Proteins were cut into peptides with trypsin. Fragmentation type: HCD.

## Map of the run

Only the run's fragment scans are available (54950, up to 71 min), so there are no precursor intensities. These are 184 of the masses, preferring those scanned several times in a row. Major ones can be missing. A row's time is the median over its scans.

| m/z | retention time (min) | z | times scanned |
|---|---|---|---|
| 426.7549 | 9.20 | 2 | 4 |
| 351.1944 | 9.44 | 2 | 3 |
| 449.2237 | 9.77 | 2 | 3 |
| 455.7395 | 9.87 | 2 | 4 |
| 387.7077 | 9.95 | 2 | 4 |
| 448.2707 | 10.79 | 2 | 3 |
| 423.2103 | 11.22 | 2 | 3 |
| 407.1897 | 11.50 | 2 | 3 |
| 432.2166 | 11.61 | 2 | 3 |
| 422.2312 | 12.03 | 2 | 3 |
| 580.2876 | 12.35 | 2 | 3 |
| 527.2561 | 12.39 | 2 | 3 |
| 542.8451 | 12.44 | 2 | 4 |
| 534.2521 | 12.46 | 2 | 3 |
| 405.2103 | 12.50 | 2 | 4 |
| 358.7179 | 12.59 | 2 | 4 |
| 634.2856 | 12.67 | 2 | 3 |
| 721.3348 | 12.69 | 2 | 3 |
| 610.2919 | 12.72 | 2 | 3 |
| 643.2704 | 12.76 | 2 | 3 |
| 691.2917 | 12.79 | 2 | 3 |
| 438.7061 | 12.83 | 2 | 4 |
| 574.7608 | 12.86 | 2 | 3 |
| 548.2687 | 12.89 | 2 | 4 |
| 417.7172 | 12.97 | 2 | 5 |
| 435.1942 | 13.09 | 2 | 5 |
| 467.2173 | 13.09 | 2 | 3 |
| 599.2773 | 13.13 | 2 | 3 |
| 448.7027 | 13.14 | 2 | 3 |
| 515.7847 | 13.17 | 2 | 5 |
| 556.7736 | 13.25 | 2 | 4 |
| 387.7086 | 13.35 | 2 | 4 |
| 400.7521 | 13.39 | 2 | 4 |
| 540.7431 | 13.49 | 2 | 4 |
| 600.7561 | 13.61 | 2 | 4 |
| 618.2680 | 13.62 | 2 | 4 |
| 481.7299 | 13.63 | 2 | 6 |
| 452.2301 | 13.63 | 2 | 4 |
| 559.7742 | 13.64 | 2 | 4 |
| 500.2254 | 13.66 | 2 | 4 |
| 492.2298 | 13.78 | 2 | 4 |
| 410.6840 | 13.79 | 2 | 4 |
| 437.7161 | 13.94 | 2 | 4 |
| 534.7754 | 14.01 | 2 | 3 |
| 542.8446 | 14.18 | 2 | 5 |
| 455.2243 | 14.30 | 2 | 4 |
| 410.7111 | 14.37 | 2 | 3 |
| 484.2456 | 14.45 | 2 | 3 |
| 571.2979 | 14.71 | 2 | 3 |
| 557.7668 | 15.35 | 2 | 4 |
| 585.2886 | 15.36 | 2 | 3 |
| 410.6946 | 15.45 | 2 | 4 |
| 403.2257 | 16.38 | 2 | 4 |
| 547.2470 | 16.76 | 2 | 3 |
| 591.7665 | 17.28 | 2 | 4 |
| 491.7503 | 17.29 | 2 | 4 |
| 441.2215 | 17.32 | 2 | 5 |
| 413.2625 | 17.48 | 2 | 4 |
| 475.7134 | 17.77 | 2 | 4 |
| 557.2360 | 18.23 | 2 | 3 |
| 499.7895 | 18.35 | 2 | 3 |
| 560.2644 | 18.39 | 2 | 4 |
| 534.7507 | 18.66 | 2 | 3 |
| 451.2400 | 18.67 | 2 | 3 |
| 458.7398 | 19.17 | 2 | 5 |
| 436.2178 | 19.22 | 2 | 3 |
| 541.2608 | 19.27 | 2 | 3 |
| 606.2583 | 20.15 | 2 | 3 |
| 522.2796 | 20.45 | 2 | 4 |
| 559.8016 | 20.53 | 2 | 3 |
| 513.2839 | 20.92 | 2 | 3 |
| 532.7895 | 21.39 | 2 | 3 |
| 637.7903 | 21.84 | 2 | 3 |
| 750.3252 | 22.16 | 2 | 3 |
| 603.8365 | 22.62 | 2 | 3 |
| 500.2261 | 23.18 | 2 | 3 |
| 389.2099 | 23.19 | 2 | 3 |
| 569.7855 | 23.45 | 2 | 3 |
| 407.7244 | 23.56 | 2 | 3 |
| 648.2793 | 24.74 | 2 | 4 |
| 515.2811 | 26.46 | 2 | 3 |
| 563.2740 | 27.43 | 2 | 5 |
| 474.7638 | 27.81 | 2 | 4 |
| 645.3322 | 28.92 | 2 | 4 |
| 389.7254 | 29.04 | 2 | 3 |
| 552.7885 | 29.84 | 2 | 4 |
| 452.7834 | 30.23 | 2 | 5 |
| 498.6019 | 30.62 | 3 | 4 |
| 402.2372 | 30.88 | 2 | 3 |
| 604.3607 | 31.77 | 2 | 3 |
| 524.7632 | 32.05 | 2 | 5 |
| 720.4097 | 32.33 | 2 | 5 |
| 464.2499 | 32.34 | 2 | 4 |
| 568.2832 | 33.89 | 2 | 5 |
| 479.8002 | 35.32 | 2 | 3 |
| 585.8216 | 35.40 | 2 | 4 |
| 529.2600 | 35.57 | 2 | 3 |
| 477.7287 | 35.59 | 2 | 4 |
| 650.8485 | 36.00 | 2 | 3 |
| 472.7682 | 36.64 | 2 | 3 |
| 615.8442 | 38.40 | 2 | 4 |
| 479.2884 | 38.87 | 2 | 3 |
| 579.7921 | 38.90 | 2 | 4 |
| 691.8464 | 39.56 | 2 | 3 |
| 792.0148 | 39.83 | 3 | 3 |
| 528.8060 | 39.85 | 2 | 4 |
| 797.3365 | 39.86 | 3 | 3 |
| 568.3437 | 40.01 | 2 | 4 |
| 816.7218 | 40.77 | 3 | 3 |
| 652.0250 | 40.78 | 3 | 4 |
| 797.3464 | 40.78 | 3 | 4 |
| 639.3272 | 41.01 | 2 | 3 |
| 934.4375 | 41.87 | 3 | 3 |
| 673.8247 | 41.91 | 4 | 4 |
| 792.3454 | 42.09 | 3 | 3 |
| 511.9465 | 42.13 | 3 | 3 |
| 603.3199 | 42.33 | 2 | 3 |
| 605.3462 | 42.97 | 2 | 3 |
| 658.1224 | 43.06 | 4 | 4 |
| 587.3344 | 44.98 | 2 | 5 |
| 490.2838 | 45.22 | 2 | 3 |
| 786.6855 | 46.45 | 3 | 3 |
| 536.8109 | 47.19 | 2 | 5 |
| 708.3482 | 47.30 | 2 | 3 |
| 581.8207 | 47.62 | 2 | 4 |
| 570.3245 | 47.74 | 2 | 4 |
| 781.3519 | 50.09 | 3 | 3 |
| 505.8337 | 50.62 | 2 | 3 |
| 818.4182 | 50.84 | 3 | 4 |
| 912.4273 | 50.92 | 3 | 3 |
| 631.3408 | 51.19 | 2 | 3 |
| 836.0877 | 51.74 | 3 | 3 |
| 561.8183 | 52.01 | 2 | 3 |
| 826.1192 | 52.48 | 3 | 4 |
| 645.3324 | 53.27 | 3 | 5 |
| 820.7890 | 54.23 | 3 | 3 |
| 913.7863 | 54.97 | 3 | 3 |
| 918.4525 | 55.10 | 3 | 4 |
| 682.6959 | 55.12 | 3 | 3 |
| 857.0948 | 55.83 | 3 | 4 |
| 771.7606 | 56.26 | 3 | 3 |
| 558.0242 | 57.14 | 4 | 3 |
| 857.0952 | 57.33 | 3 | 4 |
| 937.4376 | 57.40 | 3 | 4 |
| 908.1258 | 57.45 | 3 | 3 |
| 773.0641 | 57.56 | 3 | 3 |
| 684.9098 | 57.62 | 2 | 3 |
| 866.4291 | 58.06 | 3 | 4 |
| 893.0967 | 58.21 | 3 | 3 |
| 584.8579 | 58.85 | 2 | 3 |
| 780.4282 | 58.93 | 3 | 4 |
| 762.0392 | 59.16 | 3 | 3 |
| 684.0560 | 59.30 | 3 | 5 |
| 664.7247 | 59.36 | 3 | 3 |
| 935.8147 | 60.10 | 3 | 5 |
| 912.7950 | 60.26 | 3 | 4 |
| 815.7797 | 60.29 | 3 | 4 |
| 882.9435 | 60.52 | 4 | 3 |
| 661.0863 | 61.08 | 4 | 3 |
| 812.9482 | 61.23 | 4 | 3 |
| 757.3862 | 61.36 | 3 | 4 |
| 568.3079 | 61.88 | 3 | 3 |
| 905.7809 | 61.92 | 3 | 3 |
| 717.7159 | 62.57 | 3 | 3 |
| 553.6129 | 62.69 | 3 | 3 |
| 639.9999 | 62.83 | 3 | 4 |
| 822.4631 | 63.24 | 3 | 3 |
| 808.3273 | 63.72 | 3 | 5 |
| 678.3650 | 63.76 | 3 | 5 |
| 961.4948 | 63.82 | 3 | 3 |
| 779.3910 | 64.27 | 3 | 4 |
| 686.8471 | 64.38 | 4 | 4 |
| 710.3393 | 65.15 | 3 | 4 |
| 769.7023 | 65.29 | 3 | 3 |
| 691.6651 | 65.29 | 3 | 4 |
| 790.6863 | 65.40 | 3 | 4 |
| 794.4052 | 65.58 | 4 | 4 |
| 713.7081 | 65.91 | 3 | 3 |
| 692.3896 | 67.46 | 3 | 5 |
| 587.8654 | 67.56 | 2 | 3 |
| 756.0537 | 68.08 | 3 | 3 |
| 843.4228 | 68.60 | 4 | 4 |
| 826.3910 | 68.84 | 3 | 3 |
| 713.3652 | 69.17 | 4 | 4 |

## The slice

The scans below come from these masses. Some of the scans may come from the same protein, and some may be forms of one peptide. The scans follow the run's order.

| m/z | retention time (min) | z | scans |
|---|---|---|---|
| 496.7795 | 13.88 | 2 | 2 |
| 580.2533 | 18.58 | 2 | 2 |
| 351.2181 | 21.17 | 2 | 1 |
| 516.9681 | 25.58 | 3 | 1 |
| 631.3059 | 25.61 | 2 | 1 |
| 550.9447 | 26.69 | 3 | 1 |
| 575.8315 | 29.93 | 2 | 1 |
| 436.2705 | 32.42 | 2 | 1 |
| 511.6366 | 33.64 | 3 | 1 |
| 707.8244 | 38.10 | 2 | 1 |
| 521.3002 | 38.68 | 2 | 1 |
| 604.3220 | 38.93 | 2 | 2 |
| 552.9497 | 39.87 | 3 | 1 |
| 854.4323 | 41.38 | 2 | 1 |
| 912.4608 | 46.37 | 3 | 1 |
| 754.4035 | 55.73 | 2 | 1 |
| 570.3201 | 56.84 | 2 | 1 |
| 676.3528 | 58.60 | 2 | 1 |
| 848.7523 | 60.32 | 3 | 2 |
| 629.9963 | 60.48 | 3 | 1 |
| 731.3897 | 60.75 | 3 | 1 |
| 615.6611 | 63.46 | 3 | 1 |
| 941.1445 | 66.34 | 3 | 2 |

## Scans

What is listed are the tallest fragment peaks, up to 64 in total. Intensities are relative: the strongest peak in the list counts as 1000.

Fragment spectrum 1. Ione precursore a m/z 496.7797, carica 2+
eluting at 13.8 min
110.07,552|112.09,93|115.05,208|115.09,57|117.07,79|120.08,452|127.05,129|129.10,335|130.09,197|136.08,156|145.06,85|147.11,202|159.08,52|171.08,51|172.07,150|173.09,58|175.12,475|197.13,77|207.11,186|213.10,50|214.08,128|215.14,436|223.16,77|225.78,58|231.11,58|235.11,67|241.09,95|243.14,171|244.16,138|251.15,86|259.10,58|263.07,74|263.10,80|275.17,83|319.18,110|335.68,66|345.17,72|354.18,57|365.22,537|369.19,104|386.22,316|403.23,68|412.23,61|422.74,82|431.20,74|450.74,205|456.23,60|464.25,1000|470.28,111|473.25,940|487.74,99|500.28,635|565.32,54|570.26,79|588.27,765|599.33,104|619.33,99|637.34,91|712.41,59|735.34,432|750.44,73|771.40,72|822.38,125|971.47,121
Ion assignments:
147.11 y1 +K
275.17 y3 +GA
403.23 y4 +Q
500.28 y5 +P
637.34 y6 +H
319.18 y6 2+
750.44 y7 +I
243.14 b2 +EI
129.10 y1-H2O
130.09 y1-NH3
215.14 a2
354.18 int(PQGA)
110.07 imm H
Proposed peptide: EIIHPQGAK
Certainty: 0.99

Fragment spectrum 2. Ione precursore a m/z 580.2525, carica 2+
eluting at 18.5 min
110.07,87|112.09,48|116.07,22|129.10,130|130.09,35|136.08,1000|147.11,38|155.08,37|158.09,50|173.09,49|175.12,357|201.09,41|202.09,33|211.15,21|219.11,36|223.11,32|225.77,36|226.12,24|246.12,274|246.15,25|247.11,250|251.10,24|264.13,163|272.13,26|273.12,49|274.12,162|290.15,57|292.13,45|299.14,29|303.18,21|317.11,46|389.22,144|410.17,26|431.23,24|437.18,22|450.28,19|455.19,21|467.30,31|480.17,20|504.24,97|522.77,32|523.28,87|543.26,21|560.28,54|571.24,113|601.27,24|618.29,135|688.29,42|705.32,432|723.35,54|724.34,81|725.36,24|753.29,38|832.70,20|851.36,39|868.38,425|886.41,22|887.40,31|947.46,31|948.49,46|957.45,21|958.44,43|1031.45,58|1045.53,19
Ion assignments:
175.12 y1 +R
290.15 y2 +D
389.22 y3 +V
504.24 y4 +D
618.29 y5 +N
705.32 y6 +S
868.38 y7 +Y
1031.45 y8 +Y
292.13 b2 +QY
455.19 b3 +Y
158.09 y1-NH3
273.12 y2-NH3
601.27 y5-NH3
688.29 y6-NH3
851.36 y7-NH3
274.12 b2-H2O
437.18 b3-H2O
753.29 b6-H2O
264.13 a2
571.24 prec-H2O 2+
223.11 int(YS-CO)
251.10 int(YS)
317.11 int(SND)
480.17 int(YSND)
112.09 imm R-NH3
136.08 imm Y
Proposed peptide: QYYSNDVDR
Certainty: 0.99

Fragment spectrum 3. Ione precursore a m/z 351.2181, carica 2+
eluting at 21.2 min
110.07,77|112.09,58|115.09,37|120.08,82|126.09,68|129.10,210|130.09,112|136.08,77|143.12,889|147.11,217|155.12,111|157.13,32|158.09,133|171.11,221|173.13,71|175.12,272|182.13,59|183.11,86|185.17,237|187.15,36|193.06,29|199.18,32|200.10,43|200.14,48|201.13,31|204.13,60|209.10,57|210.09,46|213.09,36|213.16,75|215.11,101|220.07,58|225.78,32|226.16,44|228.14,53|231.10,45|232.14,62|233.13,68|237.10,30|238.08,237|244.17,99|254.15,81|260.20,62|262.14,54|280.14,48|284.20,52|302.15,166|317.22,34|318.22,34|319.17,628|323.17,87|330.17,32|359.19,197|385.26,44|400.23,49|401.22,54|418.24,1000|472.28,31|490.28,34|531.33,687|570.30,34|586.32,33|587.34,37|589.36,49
Ion assignments:
175.12 y1 +R
232.14 y2 +G
319.17 y3 +S
418.24 y4 +V
531.33 y5 +I
171.11 b2 +GL
284.20 b3 +I
158.09 y1-NH3
215.11 y2-NH3
302.15 y3-NH3
400.23 y4-H2O
401.22 y4-NH3
143.12 a2
185.17 int(IV-CO)
213.16 int(IV)
112.09 imm R-NH3
Proposed peptide: GLIVSGR
Certainty: 0.80
Other possibilities: anything else, 0.20

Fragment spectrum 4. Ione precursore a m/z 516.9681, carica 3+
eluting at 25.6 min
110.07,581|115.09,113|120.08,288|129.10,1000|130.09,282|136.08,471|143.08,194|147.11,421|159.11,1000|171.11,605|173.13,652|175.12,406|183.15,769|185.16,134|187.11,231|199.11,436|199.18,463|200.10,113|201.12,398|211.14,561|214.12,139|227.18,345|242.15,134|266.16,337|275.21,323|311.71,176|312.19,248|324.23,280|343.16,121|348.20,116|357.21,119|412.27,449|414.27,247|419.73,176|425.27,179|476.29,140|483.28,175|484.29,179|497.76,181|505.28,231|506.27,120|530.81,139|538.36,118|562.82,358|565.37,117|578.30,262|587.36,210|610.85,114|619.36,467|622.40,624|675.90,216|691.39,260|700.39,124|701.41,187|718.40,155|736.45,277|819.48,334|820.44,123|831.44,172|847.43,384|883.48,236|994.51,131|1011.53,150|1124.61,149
Ion assignments:
147.11 y1 +K
275.21 y2 +K
412.27 y3 +H
622.40 y5 +PI
311.71 y5 2+
736.45 y6 +N
883.48 y7 +M[Oxidation]
1011.53 y8 +Q
506.27 y8 2+
562.82 y9 2+ +L
619.36 y10 2+ +L
675.90 y11 2+ +L
199.11 b2 +TP
312.19 b3 +L
425.27 b4 +L
538.36 b5 +L
129.10 y1-H2O
130.09 y1-NH3
994.51 y8-NH3
497.76 y8-NH3 2+
530.81 y9-CH4SO 2+
587.36 y10-CH4SO 2+
610.85 y10-NH3 2+
171.11 a2
324.23 int(PLL)
348.20 int(PIH)
565.37 int(PLLLQ)
110.07 imm H
Proposed peptide: TPLLLQM[Oxidation]NPIHKK
Certainty: 0.99

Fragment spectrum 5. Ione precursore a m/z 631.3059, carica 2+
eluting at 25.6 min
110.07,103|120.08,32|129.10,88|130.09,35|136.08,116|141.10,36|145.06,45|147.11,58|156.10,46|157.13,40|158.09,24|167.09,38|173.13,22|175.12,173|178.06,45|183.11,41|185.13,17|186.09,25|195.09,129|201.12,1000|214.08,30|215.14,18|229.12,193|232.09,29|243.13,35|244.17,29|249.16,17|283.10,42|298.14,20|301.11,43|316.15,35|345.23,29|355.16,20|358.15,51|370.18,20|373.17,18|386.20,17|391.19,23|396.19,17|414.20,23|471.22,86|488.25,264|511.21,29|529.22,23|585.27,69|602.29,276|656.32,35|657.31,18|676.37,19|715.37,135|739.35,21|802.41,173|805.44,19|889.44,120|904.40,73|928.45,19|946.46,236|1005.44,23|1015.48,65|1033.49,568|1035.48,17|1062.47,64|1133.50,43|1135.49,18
Ion assignments:
175.12 y1 +R
391.19 y3 +SE
488.25 y4 +P
602.29 y5 +N
715.37 y6 +I
802.41 y7 +S
889.44 y8 +S
946.46 y9 +G
1033.49 y10 +S
229.12 b2 +DI
316.15 b3 +S
373.17 b4 +G
158.09 y1-NH3
471.22 y4-NH3
585.27 y5-NH3
928.45 y9-H2O
1015.48 y10-H2O
298.14 b3-H2O
355.16 b4-H2O
529.22 b6-H2O
201.12 a2
145.06 int(SG)
214.08 int(SGS-H2O)
232.09 int(SGS)
Proposed peptide: DISGSSINPSER
Certainty: 0.99
From: Vacuolar proton pump subunit B (LOC100146092, W5HK74)

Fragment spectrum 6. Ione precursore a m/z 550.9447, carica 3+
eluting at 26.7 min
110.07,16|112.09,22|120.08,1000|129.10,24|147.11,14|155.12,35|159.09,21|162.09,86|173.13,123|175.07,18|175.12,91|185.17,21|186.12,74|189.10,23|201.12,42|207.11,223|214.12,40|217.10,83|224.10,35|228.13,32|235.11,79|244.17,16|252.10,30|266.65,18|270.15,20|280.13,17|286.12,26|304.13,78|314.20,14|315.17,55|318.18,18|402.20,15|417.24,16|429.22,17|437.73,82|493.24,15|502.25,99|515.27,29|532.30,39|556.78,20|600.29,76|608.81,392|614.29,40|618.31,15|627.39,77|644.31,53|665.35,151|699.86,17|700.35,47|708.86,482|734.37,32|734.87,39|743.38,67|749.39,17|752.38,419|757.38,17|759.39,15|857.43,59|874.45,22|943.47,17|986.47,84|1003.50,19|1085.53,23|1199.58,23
Ion assignments:
175.12 y1 +R
532.30 y4 +SNR
266.65 y4 2+
874.45 y7 +NVE
437.73 y7 2+
1003.50 y8 +E
502.25 y8 2+
608.81 y10 2+ +NV
665.35 y11 2+ +I
708.86 y12 2+ +S
752.38 y13 2+ +S
235.11 b2 +FS
314.20 y2-NH3
515.27 y4-NH3
644.31 y5-NH3
743.38 y6-NH3
857.43 y7-NH3
429.22 y7-NH3 2+
986.47 y8-NH3
493.24 y8-H2O 2+
1085.53 y9-NH3
1199.58 y10-NH3
600.29 y10-NH3 2+
699.86 y12-H2O 2+
700.35 y12-NH3 2+
217.10 b2-H2O
304.13 b3-H2O
207.11 a2
173.13 int(SI-CO)
175.07 int(SS)
186.12 int(NV-CO)
201.12 int(SI)
214.12 int(NV)
228.13 int(IN)
315.17 int(SIN)
402.20 int(SSIN)
112.09 imm R-NH3
120.08 imm F
Proposed peptide: FSSINVENVESNRR
Certainty: 0.99

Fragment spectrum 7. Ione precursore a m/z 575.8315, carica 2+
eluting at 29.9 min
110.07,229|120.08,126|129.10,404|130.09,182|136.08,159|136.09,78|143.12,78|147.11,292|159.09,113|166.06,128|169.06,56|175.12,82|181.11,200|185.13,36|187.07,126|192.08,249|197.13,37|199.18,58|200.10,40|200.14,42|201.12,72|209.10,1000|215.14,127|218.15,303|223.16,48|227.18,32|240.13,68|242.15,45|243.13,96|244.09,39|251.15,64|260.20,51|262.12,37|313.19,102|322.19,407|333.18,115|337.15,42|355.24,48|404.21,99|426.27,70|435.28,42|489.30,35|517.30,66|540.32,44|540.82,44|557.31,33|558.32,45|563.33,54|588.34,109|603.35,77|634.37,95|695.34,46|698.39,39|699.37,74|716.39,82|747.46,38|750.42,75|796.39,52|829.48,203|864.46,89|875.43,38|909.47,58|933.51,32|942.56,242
Ion assignments:
147.11 y1 +K
218.15 y2 +A
404.21 y4 +AD
517.30 y5 +L
588.34 y6 +A
716.39 y7 +Q
829.48 y8 +L
942.56 y9 +L
540.32 y10 2+ +H
209.10 b2 +AH
322.19 b3 +L
435.28 b4 +L
563.33 b5 +Q
634.37 b6 +A
747.46 b7 +L
933.51 b9 +AD
129.10 y1-H2O
130.09 y1-NH3
200.14 y2-H2O
201.12 y2-NH3
698.39 y7-H2O
699.37 y7-NH3
181.11 a2
185.13 int(AL)
187.07 int(AD)
199.18 int(LL-CO)
200.10 int(QA)
223.16 int(HL-CO)
227.18 int(LL)
242.15 int(LQ)
251.15 int(HL)
313.19 int(LQA)
355.24 int(LLQ)
426.27 int(LLQA)
110.07 imm H
540.82 y10 2+ isotope
Proposed peptide: AHLLQALADAK
Certainty: 0.99

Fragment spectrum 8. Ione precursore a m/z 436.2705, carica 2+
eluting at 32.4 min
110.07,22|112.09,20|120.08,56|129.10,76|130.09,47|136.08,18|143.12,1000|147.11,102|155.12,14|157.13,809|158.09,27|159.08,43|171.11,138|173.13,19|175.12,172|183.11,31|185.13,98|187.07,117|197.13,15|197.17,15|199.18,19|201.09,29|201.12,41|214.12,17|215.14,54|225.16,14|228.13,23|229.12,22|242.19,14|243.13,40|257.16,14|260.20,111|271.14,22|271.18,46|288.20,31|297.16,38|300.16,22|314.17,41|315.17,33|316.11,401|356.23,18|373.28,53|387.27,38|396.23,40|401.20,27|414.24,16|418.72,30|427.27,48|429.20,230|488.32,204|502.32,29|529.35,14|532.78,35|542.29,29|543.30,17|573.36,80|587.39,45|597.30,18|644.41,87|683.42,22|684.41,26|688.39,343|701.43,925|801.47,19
Ion assignments:
175.12 y1 +R
288.20 y2 +L
387.27 y3 +V
488.32 y4 +T
587.39 y5 +V
644.41 y6 +G
701.43 y7 +G
171.11 b2 +GI
228.13 b3 +G
158.09 y1-NH3
271.18 y2-NH3
683.42 y7-H2O
684.41 y7-NH3
143.12 a2
427.27 prec-H2O 2+
173.13 int(VT-CO)
183.11 int(VT-H2O)
201.12 int(VT)
214.12 int(GGV)
315.17 int(GGVT)
112.09 imm R-NH3
Proposed peptide: GIGGVTVLR
Certainty: 0.99

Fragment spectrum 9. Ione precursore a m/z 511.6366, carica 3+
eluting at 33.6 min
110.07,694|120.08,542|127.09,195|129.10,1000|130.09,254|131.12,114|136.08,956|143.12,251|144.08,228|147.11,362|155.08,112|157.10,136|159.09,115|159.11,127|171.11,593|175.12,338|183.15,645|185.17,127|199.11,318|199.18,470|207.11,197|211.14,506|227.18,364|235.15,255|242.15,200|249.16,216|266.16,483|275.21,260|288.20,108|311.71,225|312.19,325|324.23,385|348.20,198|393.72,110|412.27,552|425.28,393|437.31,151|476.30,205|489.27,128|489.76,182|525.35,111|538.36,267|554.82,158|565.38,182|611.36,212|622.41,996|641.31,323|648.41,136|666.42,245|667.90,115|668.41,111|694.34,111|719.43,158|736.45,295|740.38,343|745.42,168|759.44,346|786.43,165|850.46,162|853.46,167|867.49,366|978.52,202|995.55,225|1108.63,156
Against scan 4, this peptide measures about 15.99 Da lighter. Shared peaks include scan 4's b4, b5, y1, y2, y3, y5, y5 2+ and y6. Moved by the same mass, divided by the ion's charge: scan 4's y7 to 867.49, y8 to 995.55, y9 2+ to 554.82, y10 2+ to 611.36, y11 2+ to 667.90.
Ion assignments:
147.11 y1 +K
275.21 y2 +K
412.27 y3 +H
525.35 y4 +I
622.41 y5 +P
311.71 y5 2+
736.45 y6 +N
867.49 y7 +M
995.55 y8 +Q
1108.63 y9 +L
554.82 y9 2+
611.36 y10 2+ +L
667.90 y11 2+ +L
199.11 b2 +TP
312.19 b3 +L
425.28 b4 +L
538.36 b5 +L
666.42 b6 +Q
129.10 y1-H2O
130.09 y1-NH3
719.43 y6-NH3
850.46 y7-NH3
978.52 y8-NH3
489.76 y8-NH3 2+
648.41 b6-H2O
171.11 a2
183.15 int(PL-CO)
199.18 int(LL-CO)
211.14 int(PL)
227.18 int(LL)
242.15 int(LQ)
266.16 int(HK)
324.23 int(PLL)
348.20 int(PIH)
437.31 int(PLLL)
476.30 int(PIHK)
565.38 int(PLLLQ)
110.07 imm H
Proposed peptide: TPLLLQMNPIHKK
Certainty: 0.99

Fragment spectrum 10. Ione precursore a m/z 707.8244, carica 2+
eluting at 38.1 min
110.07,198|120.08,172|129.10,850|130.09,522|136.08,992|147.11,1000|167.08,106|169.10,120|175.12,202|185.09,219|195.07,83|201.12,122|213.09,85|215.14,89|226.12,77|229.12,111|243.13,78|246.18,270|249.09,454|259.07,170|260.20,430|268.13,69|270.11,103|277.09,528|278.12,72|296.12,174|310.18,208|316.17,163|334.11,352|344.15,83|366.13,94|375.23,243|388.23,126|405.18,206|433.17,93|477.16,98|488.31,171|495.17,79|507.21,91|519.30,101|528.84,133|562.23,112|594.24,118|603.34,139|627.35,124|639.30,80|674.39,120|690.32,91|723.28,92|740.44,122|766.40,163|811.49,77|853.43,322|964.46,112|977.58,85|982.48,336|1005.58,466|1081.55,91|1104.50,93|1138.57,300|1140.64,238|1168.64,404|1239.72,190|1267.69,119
Ion assignments:
147.11 y1 +K
260.20 y2 +I
375.23 y3 +D
488.31 y4 +I
603.34 y5 +D
766.40 y6 +Y
853.43 y7 +S
982.48 y8 +E
1081.55 y9 +V
1138.57 y10 +G
277.09 b2 +M[Oxidation]E
334.11 b3 +G
433.17 b4 +V
129.10 y1-H2O
130.09 y1-NH3
964.46 y8-H2O
213.09 b2-CH4SO
259.07 b2-H2O
270.11 b3-CH4SO
249.09 a2
405.18 a4
201.12 int(VE-CO)
229.12 int(VE)
344.15 int(DID)
366.13 int(SYD)
495.17 int(ESYD)
507.21 int(YDID)
136.08 imm Y
Proposed peptide: M[Oxidation]EGVESYDIDIK
Certainty: 0.99

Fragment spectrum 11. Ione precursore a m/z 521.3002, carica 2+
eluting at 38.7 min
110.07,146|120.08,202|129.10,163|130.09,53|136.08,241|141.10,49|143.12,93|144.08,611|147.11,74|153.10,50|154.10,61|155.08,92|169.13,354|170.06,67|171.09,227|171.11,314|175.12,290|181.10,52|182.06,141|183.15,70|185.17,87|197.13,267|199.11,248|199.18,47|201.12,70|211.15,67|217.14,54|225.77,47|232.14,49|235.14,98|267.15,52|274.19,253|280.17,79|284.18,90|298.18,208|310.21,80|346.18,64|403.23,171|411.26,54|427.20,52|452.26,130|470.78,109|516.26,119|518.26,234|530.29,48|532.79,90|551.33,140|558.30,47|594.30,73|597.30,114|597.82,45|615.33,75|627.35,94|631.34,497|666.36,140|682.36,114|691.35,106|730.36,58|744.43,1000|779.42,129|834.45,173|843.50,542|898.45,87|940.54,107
Ion assignments:
175.12 y1 +R
274.19 y2 +V
403.23 y3 +E
518.26 y4 +D
631.34 y5 +L
744.43 y6 +L
201.12 b2 +SI
298.18 b3 +P
411.26 b4 +L
280.17 b3-H2O
Proposed peptide: SIPLLDEVR
Certainty: 0.99

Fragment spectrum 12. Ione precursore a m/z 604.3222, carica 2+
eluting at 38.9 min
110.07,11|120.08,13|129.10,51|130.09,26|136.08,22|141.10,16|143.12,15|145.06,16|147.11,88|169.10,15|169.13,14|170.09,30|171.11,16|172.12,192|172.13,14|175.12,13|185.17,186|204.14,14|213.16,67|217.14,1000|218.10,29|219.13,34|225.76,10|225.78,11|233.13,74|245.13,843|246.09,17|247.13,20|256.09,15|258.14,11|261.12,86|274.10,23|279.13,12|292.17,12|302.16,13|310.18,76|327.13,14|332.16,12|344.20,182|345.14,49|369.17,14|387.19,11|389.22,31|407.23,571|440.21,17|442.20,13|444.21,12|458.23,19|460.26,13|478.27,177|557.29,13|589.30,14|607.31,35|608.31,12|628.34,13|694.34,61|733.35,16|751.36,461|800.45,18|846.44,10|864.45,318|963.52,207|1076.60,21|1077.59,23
Ion assignments:
147.11 y1 +K
310.18 y2 +Y
407.23 y3 +P
478.27 y4 +A
607.31 y5 +E
694.34 y6 +S
751.36 y7 +G
864.45 y8 +I
963.52 y9 +V
1076.60 y10 +L
245.13 b2 +ML
344.20 b3 +V
129.10 y1-H2O
130.09 y1-NH3
292.17 y2-H2O
389.22 y3-H2O
589.30 y5-H2O
733.35 y7-H2O
846.44 y8-H2O
217.14 a2
141.10 int(AP-CO)
143.12 int(IG-CO)
145.06 int(GS)
169.10 int(AP)
171.11 int(IG)
185.17 int(LV-CO)
213.16 int(LV)
233.13 int(PY-CO)
256.09 int(GSE-H2O)
258.14 int(IGS)
261.12 int(PY)
274.10 int(GSE)
332.16 int(APY)
345.14 int(GSEA)
387.19 int(IGSE)
136.08 imm Y
Proposed peptide: MLVIGSEAPYK
Certainty: 0.99

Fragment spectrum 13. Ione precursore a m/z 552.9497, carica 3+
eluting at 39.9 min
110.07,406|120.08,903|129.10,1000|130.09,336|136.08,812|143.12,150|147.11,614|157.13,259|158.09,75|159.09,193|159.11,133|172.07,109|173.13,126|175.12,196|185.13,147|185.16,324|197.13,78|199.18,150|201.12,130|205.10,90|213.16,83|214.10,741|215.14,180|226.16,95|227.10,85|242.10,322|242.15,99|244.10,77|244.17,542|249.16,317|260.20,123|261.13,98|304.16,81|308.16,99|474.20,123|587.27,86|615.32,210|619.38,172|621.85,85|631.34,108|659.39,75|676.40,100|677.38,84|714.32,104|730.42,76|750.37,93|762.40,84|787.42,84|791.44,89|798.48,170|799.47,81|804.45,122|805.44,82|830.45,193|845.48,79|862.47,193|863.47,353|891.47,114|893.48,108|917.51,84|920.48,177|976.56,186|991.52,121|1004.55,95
Ion assignments:
147.11 y1 +K
619.38 y5
621.85 y10 2+
172.07 b2 +NG
129.10 y1-H2O
130.09 y1-NH3
110.07 imm H
120.08 imm F
136.08 imm Y
Proposed peptide: NGDQPEFIHPYIVK
Certainty: 0.65
Other possibilities: NGDQPEFIHPYLVK, 0.25
Mass alone cannot separate the I and L versions.

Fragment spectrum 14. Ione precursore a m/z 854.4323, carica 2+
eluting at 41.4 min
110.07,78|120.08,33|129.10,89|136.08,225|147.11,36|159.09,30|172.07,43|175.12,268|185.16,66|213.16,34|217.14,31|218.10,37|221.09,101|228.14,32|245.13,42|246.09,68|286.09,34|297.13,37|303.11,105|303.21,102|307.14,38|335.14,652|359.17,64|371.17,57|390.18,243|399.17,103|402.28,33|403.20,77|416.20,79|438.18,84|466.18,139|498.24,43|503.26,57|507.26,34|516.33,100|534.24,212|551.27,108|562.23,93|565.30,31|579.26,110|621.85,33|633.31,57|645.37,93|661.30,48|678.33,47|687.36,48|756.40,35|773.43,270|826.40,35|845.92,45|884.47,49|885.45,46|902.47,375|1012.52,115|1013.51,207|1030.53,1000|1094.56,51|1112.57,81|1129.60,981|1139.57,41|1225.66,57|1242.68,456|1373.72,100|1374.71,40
Ion assignments:
175.12 y1 +R
303.21 y2 +K
402.28 y3 +V
516.33 y4 +N
645.37 y5 +E
773.43 y6 +Q
902.47 y7 +E
1030.53 y8 +Q
1129.60 y9 +V
565.30 y9 2+
1242.68 y10 +L
621.85 y10 2+
1373.72 y11 +M
687.36 y11 2+
221.09 b2 +YG
335.14 b3 +N
466.18 b4 +M
579.26 b5 +L
678.33 b6 +V
756.40 y6-NH3
884.47 y7-H2O
1012.52 y8-H2O
1013.51 y8-NH3
507.26 y8-NH3 2+
1112.57 y9-NH3
1225.66 y10-NH3
562.23 b5-NH3
661.30 b6-NH3
307.14 a3
438.18 a4
551.27 a5
845.92 prec-NH3 2+
172.07 int(GN)
185.16 int(LV-CO)
213.16 int(LV)
217.14 int(ML-CO)
218.10 int(NM-CO)
228.14 int(VQ)
245.13 int(ML)
246.09 int(NM)
303.11 int(GNM)
359.17 int(NML)
416.20 int(GNML)
136.08 imm Y
Proposed peptide: YGNMLVQEQENVKR
Certainty: 0.99

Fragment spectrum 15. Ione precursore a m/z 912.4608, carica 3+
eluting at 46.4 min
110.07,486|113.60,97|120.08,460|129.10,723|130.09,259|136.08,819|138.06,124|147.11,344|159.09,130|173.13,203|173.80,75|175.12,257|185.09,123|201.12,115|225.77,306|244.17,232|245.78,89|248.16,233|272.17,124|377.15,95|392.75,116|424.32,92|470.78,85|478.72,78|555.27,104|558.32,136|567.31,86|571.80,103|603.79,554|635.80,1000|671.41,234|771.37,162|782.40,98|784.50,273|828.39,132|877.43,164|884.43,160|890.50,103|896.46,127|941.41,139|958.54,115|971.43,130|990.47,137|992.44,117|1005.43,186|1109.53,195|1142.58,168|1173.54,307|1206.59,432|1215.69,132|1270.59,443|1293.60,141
Ion assignments:
147.11 y1 +K
248.16 y2 +T
567.31 y5 +YGV
771.37 y7 +GM[Oxidation]
1005.43 y9 +SM[Oxidation]
1173.54 y11 +PA
1270.59 y12 +P
635.80 y12 2+
558.32 b6
671.41 b7 +L
784.50 b8 +I
392.75 b8 2+
958.54 b10 +SS
1215.69 b13 +ISG
129.10 y1-H2O
130.09 y1-NH3
1109.53 y11-CH4SO
1206.59 y12-CH4SO
603.79 y12-CH4SO 2+
470.78 b10-H2O 2+
173.13 int(IS-CO)
185.09 int(SP)
201.12 int(IS)
136.08 imm Y
Proposed peptide: KGSSVVLISSISGYSPPASM[Oxidation]GM[Oxidation]YGVTK
Certainty: 0.90

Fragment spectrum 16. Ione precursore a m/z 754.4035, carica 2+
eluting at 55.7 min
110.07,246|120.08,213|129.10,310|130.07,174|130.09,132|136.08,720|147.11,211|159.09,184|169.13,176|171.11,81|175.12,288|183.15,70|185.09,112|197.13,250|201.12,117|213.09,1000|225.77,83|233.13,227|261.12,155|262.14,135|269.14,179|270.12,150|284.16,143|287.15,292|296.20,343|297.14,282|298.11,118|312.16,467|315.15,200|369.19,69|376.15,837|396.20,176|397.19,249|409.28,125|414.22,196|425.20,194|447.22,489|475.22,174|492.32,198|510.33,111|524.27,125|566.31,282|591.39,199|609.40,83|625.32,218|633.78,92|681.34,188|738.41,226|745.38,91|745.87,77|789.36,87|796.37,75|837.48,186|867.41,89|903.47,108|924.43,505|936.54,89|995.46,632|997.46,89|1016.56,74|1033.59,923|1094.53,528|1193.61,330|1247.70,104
Ion assignments:
147.11 y1 +K
262.14 y2 +D
425.20 y3 +Y
524.27 y4 +V
625.32 y5 +T
738.41 y6 +L
837.48 y7 +V
936.54 y8 +V
1033.59 y9 +P
1247.70 y11 +N[Deamidated]V
261.12 b2 +YP
376.15 b3 +N[Deamidated]
475.22 b4 +V
129.10 y1-H2O
130.09 y1-NH3
1016.56 y9-NH3
233.13 a2
447.22 a4
296.20 int(VPV)
312.16 int(PN[Deamidated]V)
409.28 int(PVVL)
510.33 int(PVVLT)
609.40 int(PVVLTV)
136.08 imm Y
Proposed peptide: YPN[Deamidated]VPVVLTVYDK
Certainty: 0.99

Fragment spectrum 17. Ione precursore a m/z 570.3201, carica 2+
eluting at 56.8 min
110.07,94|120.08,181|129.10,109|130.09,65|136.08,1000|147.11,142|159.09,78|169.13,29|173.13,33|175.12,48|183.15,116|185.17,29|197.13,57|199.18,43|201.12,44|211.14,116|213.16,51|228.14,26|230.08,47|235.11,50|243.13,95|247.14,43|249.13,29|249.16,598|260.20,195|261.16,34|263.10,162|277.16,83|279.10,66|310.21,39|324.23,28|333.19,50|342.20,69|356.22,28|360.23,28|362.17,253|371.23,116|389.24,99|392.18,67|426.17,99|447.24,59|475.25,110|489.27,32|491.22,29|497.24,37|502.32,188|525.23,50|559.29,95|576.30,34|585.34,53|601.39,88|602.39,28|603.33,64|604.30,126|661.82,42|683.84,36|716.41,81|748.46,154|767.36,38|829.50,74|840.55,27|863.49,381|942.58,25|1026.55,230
Ion assignments:
147.11 y1 +K
260.20 y2 +L
389.24 y3 +E
502.32 y4 +L
601.39 y5 +V
748.46 y6 +F
863.49 y7 +D
1026.55 y8 +Y
277.16 b2 +IY
392.18 b3 +D
129.10 y1-H2O
130.09 y1-NH3
371.23 y3-H2O
249.16 a2
185.17 int(VL-CO)
213.16 int(VL)
235.11 int(DF-CO)
243.13 int(LE)
247.14 int(FV)
263.10 int(DF)
279.10 int(YD)
342.20 int(VLE)
356.22 int(LEL)
360.23 int(FVL)
362.17 int(DFV)
426.17 int(YDF)
475.25 int(DFVL)
489.27 int(FVLE)
525.23 int(YDFV)
120.08 imm F
136.08 imm Y
Proposed peptide: IYDFVLELK
Certainty: 0.99
Likely also present: VPLILGVWGGK [z=2] - b2 197.13, y3 261.16, b3 310.21, y4 447.24, y6 603.33, y7 716.41, y8 829.50, y9 942.58

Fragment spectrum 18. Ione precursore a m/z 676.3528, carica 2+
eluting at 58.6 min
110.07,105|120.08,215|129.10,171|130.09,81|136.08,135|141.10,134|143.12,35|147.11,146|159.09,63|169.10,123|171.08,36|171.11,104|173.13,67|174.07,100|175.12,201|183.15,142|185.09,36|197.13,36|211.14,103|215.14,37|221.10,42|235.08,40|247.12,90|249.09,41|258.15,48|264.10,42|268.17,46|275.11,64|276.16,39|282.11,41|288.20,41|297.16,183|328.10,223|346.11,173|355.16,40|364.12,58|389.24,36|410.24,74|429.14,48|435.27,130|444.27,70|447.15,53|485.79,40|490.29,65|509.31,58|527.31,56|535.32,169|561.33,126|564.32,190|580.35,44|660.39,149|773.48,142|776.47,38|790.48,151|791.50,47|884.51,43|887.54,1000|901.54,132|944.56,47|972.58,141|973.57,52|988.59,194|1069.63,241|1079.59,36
Ion assignments:
175.12 y1 +R
288.20 y2 +L
435.27 y3 +F
564.32 y4 +E
790.48 y6 +LL
887.54 y7 +P
444.27 y7 2+
988.59 y8 +T
364.12 b3 +ESM[Oxidation]
485.79 y8-H2O 2+
346.11 b3-H2O
447.15 b4-H2O
120.08 imm F
Proposed peptide: ESM[Oxidation]TPLLEFLR
Certainty: 0.99
Likely also present: LGLPAQLVATLEK [z=2] - y1 147.11, b2 171.11, y2 276.16, y3 389.24, y4 490.29, y5 561.33, b6 580.35, y6 660.39, y7 773.48, y8 901.54, y9 972.58, y10 1069.63

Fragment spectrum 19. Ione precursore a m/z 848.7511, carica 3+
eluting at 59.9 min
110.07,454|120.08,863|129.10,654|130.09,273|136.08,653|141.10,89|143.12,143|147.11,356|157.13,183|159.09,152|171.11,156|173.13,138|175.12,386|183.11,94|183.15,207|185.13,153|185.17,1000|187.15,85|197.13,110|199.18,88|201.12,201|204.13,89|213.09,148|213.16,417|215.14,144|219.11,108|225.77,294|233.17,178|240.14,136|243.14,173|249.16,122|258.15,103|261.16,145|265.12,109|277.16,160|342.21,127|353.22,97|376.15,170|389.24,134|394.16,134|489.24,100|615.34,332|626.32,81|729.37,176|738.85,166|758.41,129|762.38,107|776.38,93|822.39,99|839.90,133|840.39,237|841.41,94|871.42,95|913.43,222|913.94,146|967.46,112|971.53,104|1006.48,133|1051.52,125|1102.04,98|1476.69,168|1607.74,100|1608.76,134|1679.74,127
Ion assignments:
147.11 y1 +K
389.24 y3 +LE
615.34 y5 +PE
729.37 y6 +N
971.53 y8 +NK
1476.69 y12
738.85 y12 2+
1607.74 y13 +M
839.90 y14 2+ +A
913.43 y15 2+ +F
1102.04 y18 2+ +TYL
213.16 b2 +VI
342.21 b3 +E
129.10 y1-H2O
130.09 y1-NH3
258.15 y2-H2O
185.17 a2
215.14 int(IE-CO)
219.11 int(FA)
233.17 int(LF-CO)
243.14 int(IE)
249.16 int(YL-CO)
261.16 int(LF)
265.12 int(TY)
277.16 int(YL)
376.15 int(ETY-H2O)
394.16 int(ETY)
120.08 imm F
136.08 imm Y
1608.76 y13 isotope
Proposed peptide: VIETYLFAMFDENNKNPELEK
Certainty: 0.99

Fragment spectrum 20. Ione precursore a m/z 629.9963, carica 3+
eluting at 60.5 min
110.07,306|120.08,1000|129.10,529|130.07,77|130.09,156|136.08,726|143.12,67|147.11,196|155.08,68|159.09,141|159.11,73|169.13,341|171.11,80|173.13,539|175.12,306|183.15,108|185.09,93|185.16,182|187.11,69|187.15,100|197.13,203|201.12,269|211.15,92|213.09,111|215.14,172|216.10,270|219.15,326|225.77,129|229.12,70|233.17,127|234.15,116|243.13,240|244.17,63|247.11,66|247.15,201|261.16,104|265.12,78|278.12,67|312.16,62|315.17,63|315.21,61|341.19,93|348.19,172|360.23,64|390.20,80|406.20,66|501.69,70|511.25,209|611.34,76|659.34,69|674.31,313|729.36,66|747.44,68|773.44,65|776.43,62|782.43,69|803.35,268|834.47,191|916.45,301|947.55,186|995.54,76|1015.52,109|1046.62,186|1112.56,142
Ion assignments:
147.11 y1 +K
234.15 y2 +S
348.19 y3 +N
511.25 y4 +Y
674.31 y5 +Y
803.35 y6 +E
916.45 y7 +I
1015.52 y8 +V
1112.56 y9 +P
247.15 b2 +VF
360.23 b3 +L
776.43 b7
129.10 y1-H2O
130.09 y1-NH3
219.15 a2
390.20 int(FLE)
406.20 int(IEY)
120.08 imm F
136.08 imm Y
Proposed peptide: VFLESSLPVIEYYNSK
Certainty: 0.99

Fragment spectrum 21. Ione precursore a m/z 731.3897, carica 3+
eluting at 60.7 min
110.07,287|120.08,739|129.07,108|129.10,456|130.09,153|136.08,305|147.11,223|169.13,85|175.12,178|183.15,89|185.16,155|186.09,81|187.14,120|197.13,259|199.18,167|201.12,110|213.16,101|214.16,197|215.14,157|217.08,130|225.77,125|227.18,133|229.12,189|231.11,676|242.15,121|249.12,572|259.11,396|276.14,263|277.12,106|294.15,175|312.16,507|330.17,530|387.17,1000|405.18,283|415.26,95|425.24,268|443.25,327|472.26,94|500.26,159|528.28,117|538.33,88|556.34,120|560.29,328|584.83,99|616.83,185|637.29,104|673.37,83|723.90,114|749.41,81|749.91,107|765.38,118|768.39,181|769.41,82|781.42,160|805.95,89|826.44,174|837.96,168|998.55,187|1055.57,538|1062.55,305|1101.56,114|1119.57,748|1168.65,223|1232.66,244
Ion assignments:
147.11 y1 +K
294.15 y2 +M[Oxidation]
637.29 y5 +DEV
765.38 y6 +K
1062.55 y9 +PSL
1119.57 y10 +G
560.29 y10 2+
1232.66 y11 +I
616.83 y11 2+
673.37 y12 2+ +L
723.90 y13 2+ +T
781.42 y14 2+ +D
837.96 y15 2+ +I
277.12 b2 +EF
405.18 b3 +Q
129.10 y1-H2O
130.09 y1-NH3
998.55 y9-CH4SO
1101.56 y10-H2O
584.83 y11-CH4SO 2+
749.41 y14-CH4SO 2+
805.95 y15-CH4SO 2+
259.11 b2-H2O
387.17 b3-H2O
1055.57 b9-H2O
249.12 a2
187.14 int(TL-CO)
197.13 int(TL-H2O)
199.18 int(II-CO)
201.12 int(SL)
214.16 int(QI-CO)
215.14 int(TL)
217.08 int(DT)
227.18 int(II)
229.12 int(ID)
242.15 int(QI)
276.14 int(FQ)
312.16 int(IDT-H2O)
330.17 int(IDT)
443.25 int(IIDT)
120.08 imm F
749.91 y14-CH4SO 2+ isotope
Proposed peptide: EFQIIDTLIGPSLKDEVM[Oxidation]K
Certainty: 0.99

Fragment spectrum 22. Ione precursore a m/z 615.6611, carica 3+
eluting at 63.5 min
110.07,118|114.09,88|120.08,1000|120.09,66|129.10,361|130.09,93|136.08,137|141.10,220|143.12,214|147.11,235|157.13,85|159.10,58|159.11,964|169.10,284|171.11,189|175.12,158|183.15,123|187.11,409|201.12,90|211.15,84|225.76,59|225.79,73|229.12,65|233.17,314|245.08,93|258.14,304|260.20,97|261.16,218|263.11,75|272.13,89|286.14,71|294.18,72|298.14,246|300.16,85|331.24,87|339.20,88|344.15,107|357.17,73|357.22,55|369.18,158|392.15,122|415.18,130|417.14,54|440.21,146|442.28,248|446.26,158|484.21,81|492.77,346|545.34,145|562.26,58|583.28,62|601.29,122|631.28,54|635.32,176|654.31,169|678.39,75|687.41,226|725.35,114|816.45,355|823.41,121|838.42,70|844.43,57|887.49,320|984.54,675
Ion assignments:
147.11 y1 +K
260.20 y2 +I
331.24 y3 +A
446.26 y4 +D
545.34 y5 +V
687.41 y7 +AA
816.45 y8 +E
887.49 y9 +A
984.54 y10 +P
492.77 y10 2+
187.11 b2 +SV
258.14 b3 +A
357.22 b4 +V
601.29 b6 +ED
129.10 y1-H2O
130.09 y1-NH3
169.10 b2-H2O
339.20 b4-H2O
583.28 b6-H2O
159.11 a2
143.12 int(VA-CO)
171.11 int(VA)
183.15 int(LP-CO)
201.12 int(VE-CO)
211.15 int(LP)
229.12 int(VE)
233.17 int(FL-CO)
245.08 int(ED)
261.16 int(FL)
263.11 int(DF)
272.13 int(AEA)
286.14 int(AVD)
298.14 int(PAE)
300.16 int(AVE)
344.15 int(VED)
369.18 int(PAEA)
392.15 int(EDF)
415.18 int(AVED)
120.08 imm F
Proposed peptide: SVAVEDFLPAEAAVDAIK
Certainty: 0.99

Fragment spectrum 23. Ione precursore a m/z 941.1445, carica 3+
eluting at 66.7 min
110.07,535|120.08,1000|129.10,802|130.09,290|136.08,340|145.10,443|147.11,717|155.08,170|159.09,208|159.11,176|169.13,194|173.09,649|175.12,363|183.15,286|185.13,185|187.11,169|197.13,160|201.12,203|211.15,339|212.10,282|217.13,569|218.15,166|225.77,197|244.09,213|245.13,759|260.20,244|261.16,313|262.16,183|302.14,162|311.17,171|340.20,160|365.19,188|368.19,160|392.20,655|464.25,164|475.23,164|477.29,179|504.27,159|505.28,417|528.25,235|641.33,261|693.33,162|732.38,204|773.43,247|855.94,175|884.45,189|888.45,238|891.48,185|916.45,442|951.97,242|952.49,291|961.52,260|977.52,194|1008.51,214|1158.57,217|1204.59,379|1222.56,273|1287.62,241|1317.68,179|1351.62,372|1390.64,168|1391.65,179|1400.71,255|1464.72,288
Ion assignments:
147.11 y1 +K
218.15 y2 +A
365.19 y3 +M[Oxidation]
528.25 y4 +Y
641.33 y5 +L
891.48 y7 +HI
1351.62 y11
1464.72 y12 +I
916.45 y16 2+
951.97 y17 2+ +A
1008.51 y18 2+ +L
173.09 b2 +TA
302.14 b3 +E
693.33 b6 +PFF
129.10 y1-H2O
130.09 y1-NH3
201.12 y2-NH3
464.25 y4-CH4SO
1287.62 y11-CH4SO
1400.71 y12-CH4SO
884.45 y16-CH4SO 2+
155.08 b2-H2O
145.10 a2
185.13 int(LA)
212.10 int(PN)
217.13 int(PF-CO)
245.13 int(PF)
261.16 int(FL)
311.17 int(PNV)
368.19 int(GPNV)
392.20 int(PFF)
505.28 int(PFFL)
110.07 imm H
120.08 imm F
136.08 imm Y
Proposed peptide: TAEPFFLLAGPNVIESEDHILYM[Oxidation]AK
Certainty: 0.99

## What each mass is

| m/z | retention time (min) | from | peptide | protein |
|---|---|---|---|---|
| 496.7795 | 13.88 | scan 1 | EIIHPQGAK | - |
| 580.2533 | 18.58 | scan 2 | QYYSNDVDR | - |
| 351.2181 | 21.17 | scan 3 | GLIVSGR (uncertain) | - |
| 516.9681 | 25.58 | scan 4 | TPLLLQM[Oxidation]NPIHKK | - |
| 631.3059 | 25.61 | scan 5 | DISGSSINPSER | Vacuolar proton pump subunit B (W5HK74) |
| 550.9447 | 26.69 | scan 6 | FSSINVENVESNRR | - |
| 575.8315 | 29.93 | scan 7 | AHLLQALADAK | - |
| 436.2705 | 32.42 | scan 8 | GIGGVTVLR | - |
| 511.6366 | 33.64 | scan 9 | TPLLLQMNPIHKK | - |
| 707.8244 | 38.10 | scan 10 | M[Oxidation]EGVESYDIDIK | - |
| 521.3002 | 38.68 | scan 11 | SIPLLDEVR | - |
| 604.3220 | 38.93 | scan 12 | MLVIGSEAPYK | - |
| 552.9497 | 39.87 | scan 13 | NGDQPEFIHPYIVK (I or L uncertain) | - |
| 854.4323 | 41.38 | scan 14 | YGNMLVQEQENVKR | - |
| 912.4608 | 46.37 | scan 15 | KGSSVVLISSISGYSPPASM[Oxidation]GM[Oxidation]YGVTK | - |
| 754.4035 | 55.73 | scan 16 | YPN[Deamidated]VPVVLTVYDK | - |
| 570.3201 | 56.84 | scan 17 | IYDFVLELK | - |
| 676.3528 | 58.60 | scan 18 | ESM[Oxidation]TPLLEFLR | - |
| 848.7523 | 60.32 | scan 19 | VIETYLFAMFDENNKNPELEK | - |
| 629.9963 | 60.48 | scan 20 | VFLESSLPVIEYYNSK | - |
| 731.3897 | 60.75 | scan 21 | EFQIIDTLIGPSLKDEVM[Oxidation]K | - |
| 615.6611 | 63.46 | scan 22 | SVAVEDFLPAEAAVDAIK | - |
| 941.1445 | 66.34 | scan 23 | TAEPFFLLAGPNVIESEDHILYM[Oxidation]AK | - |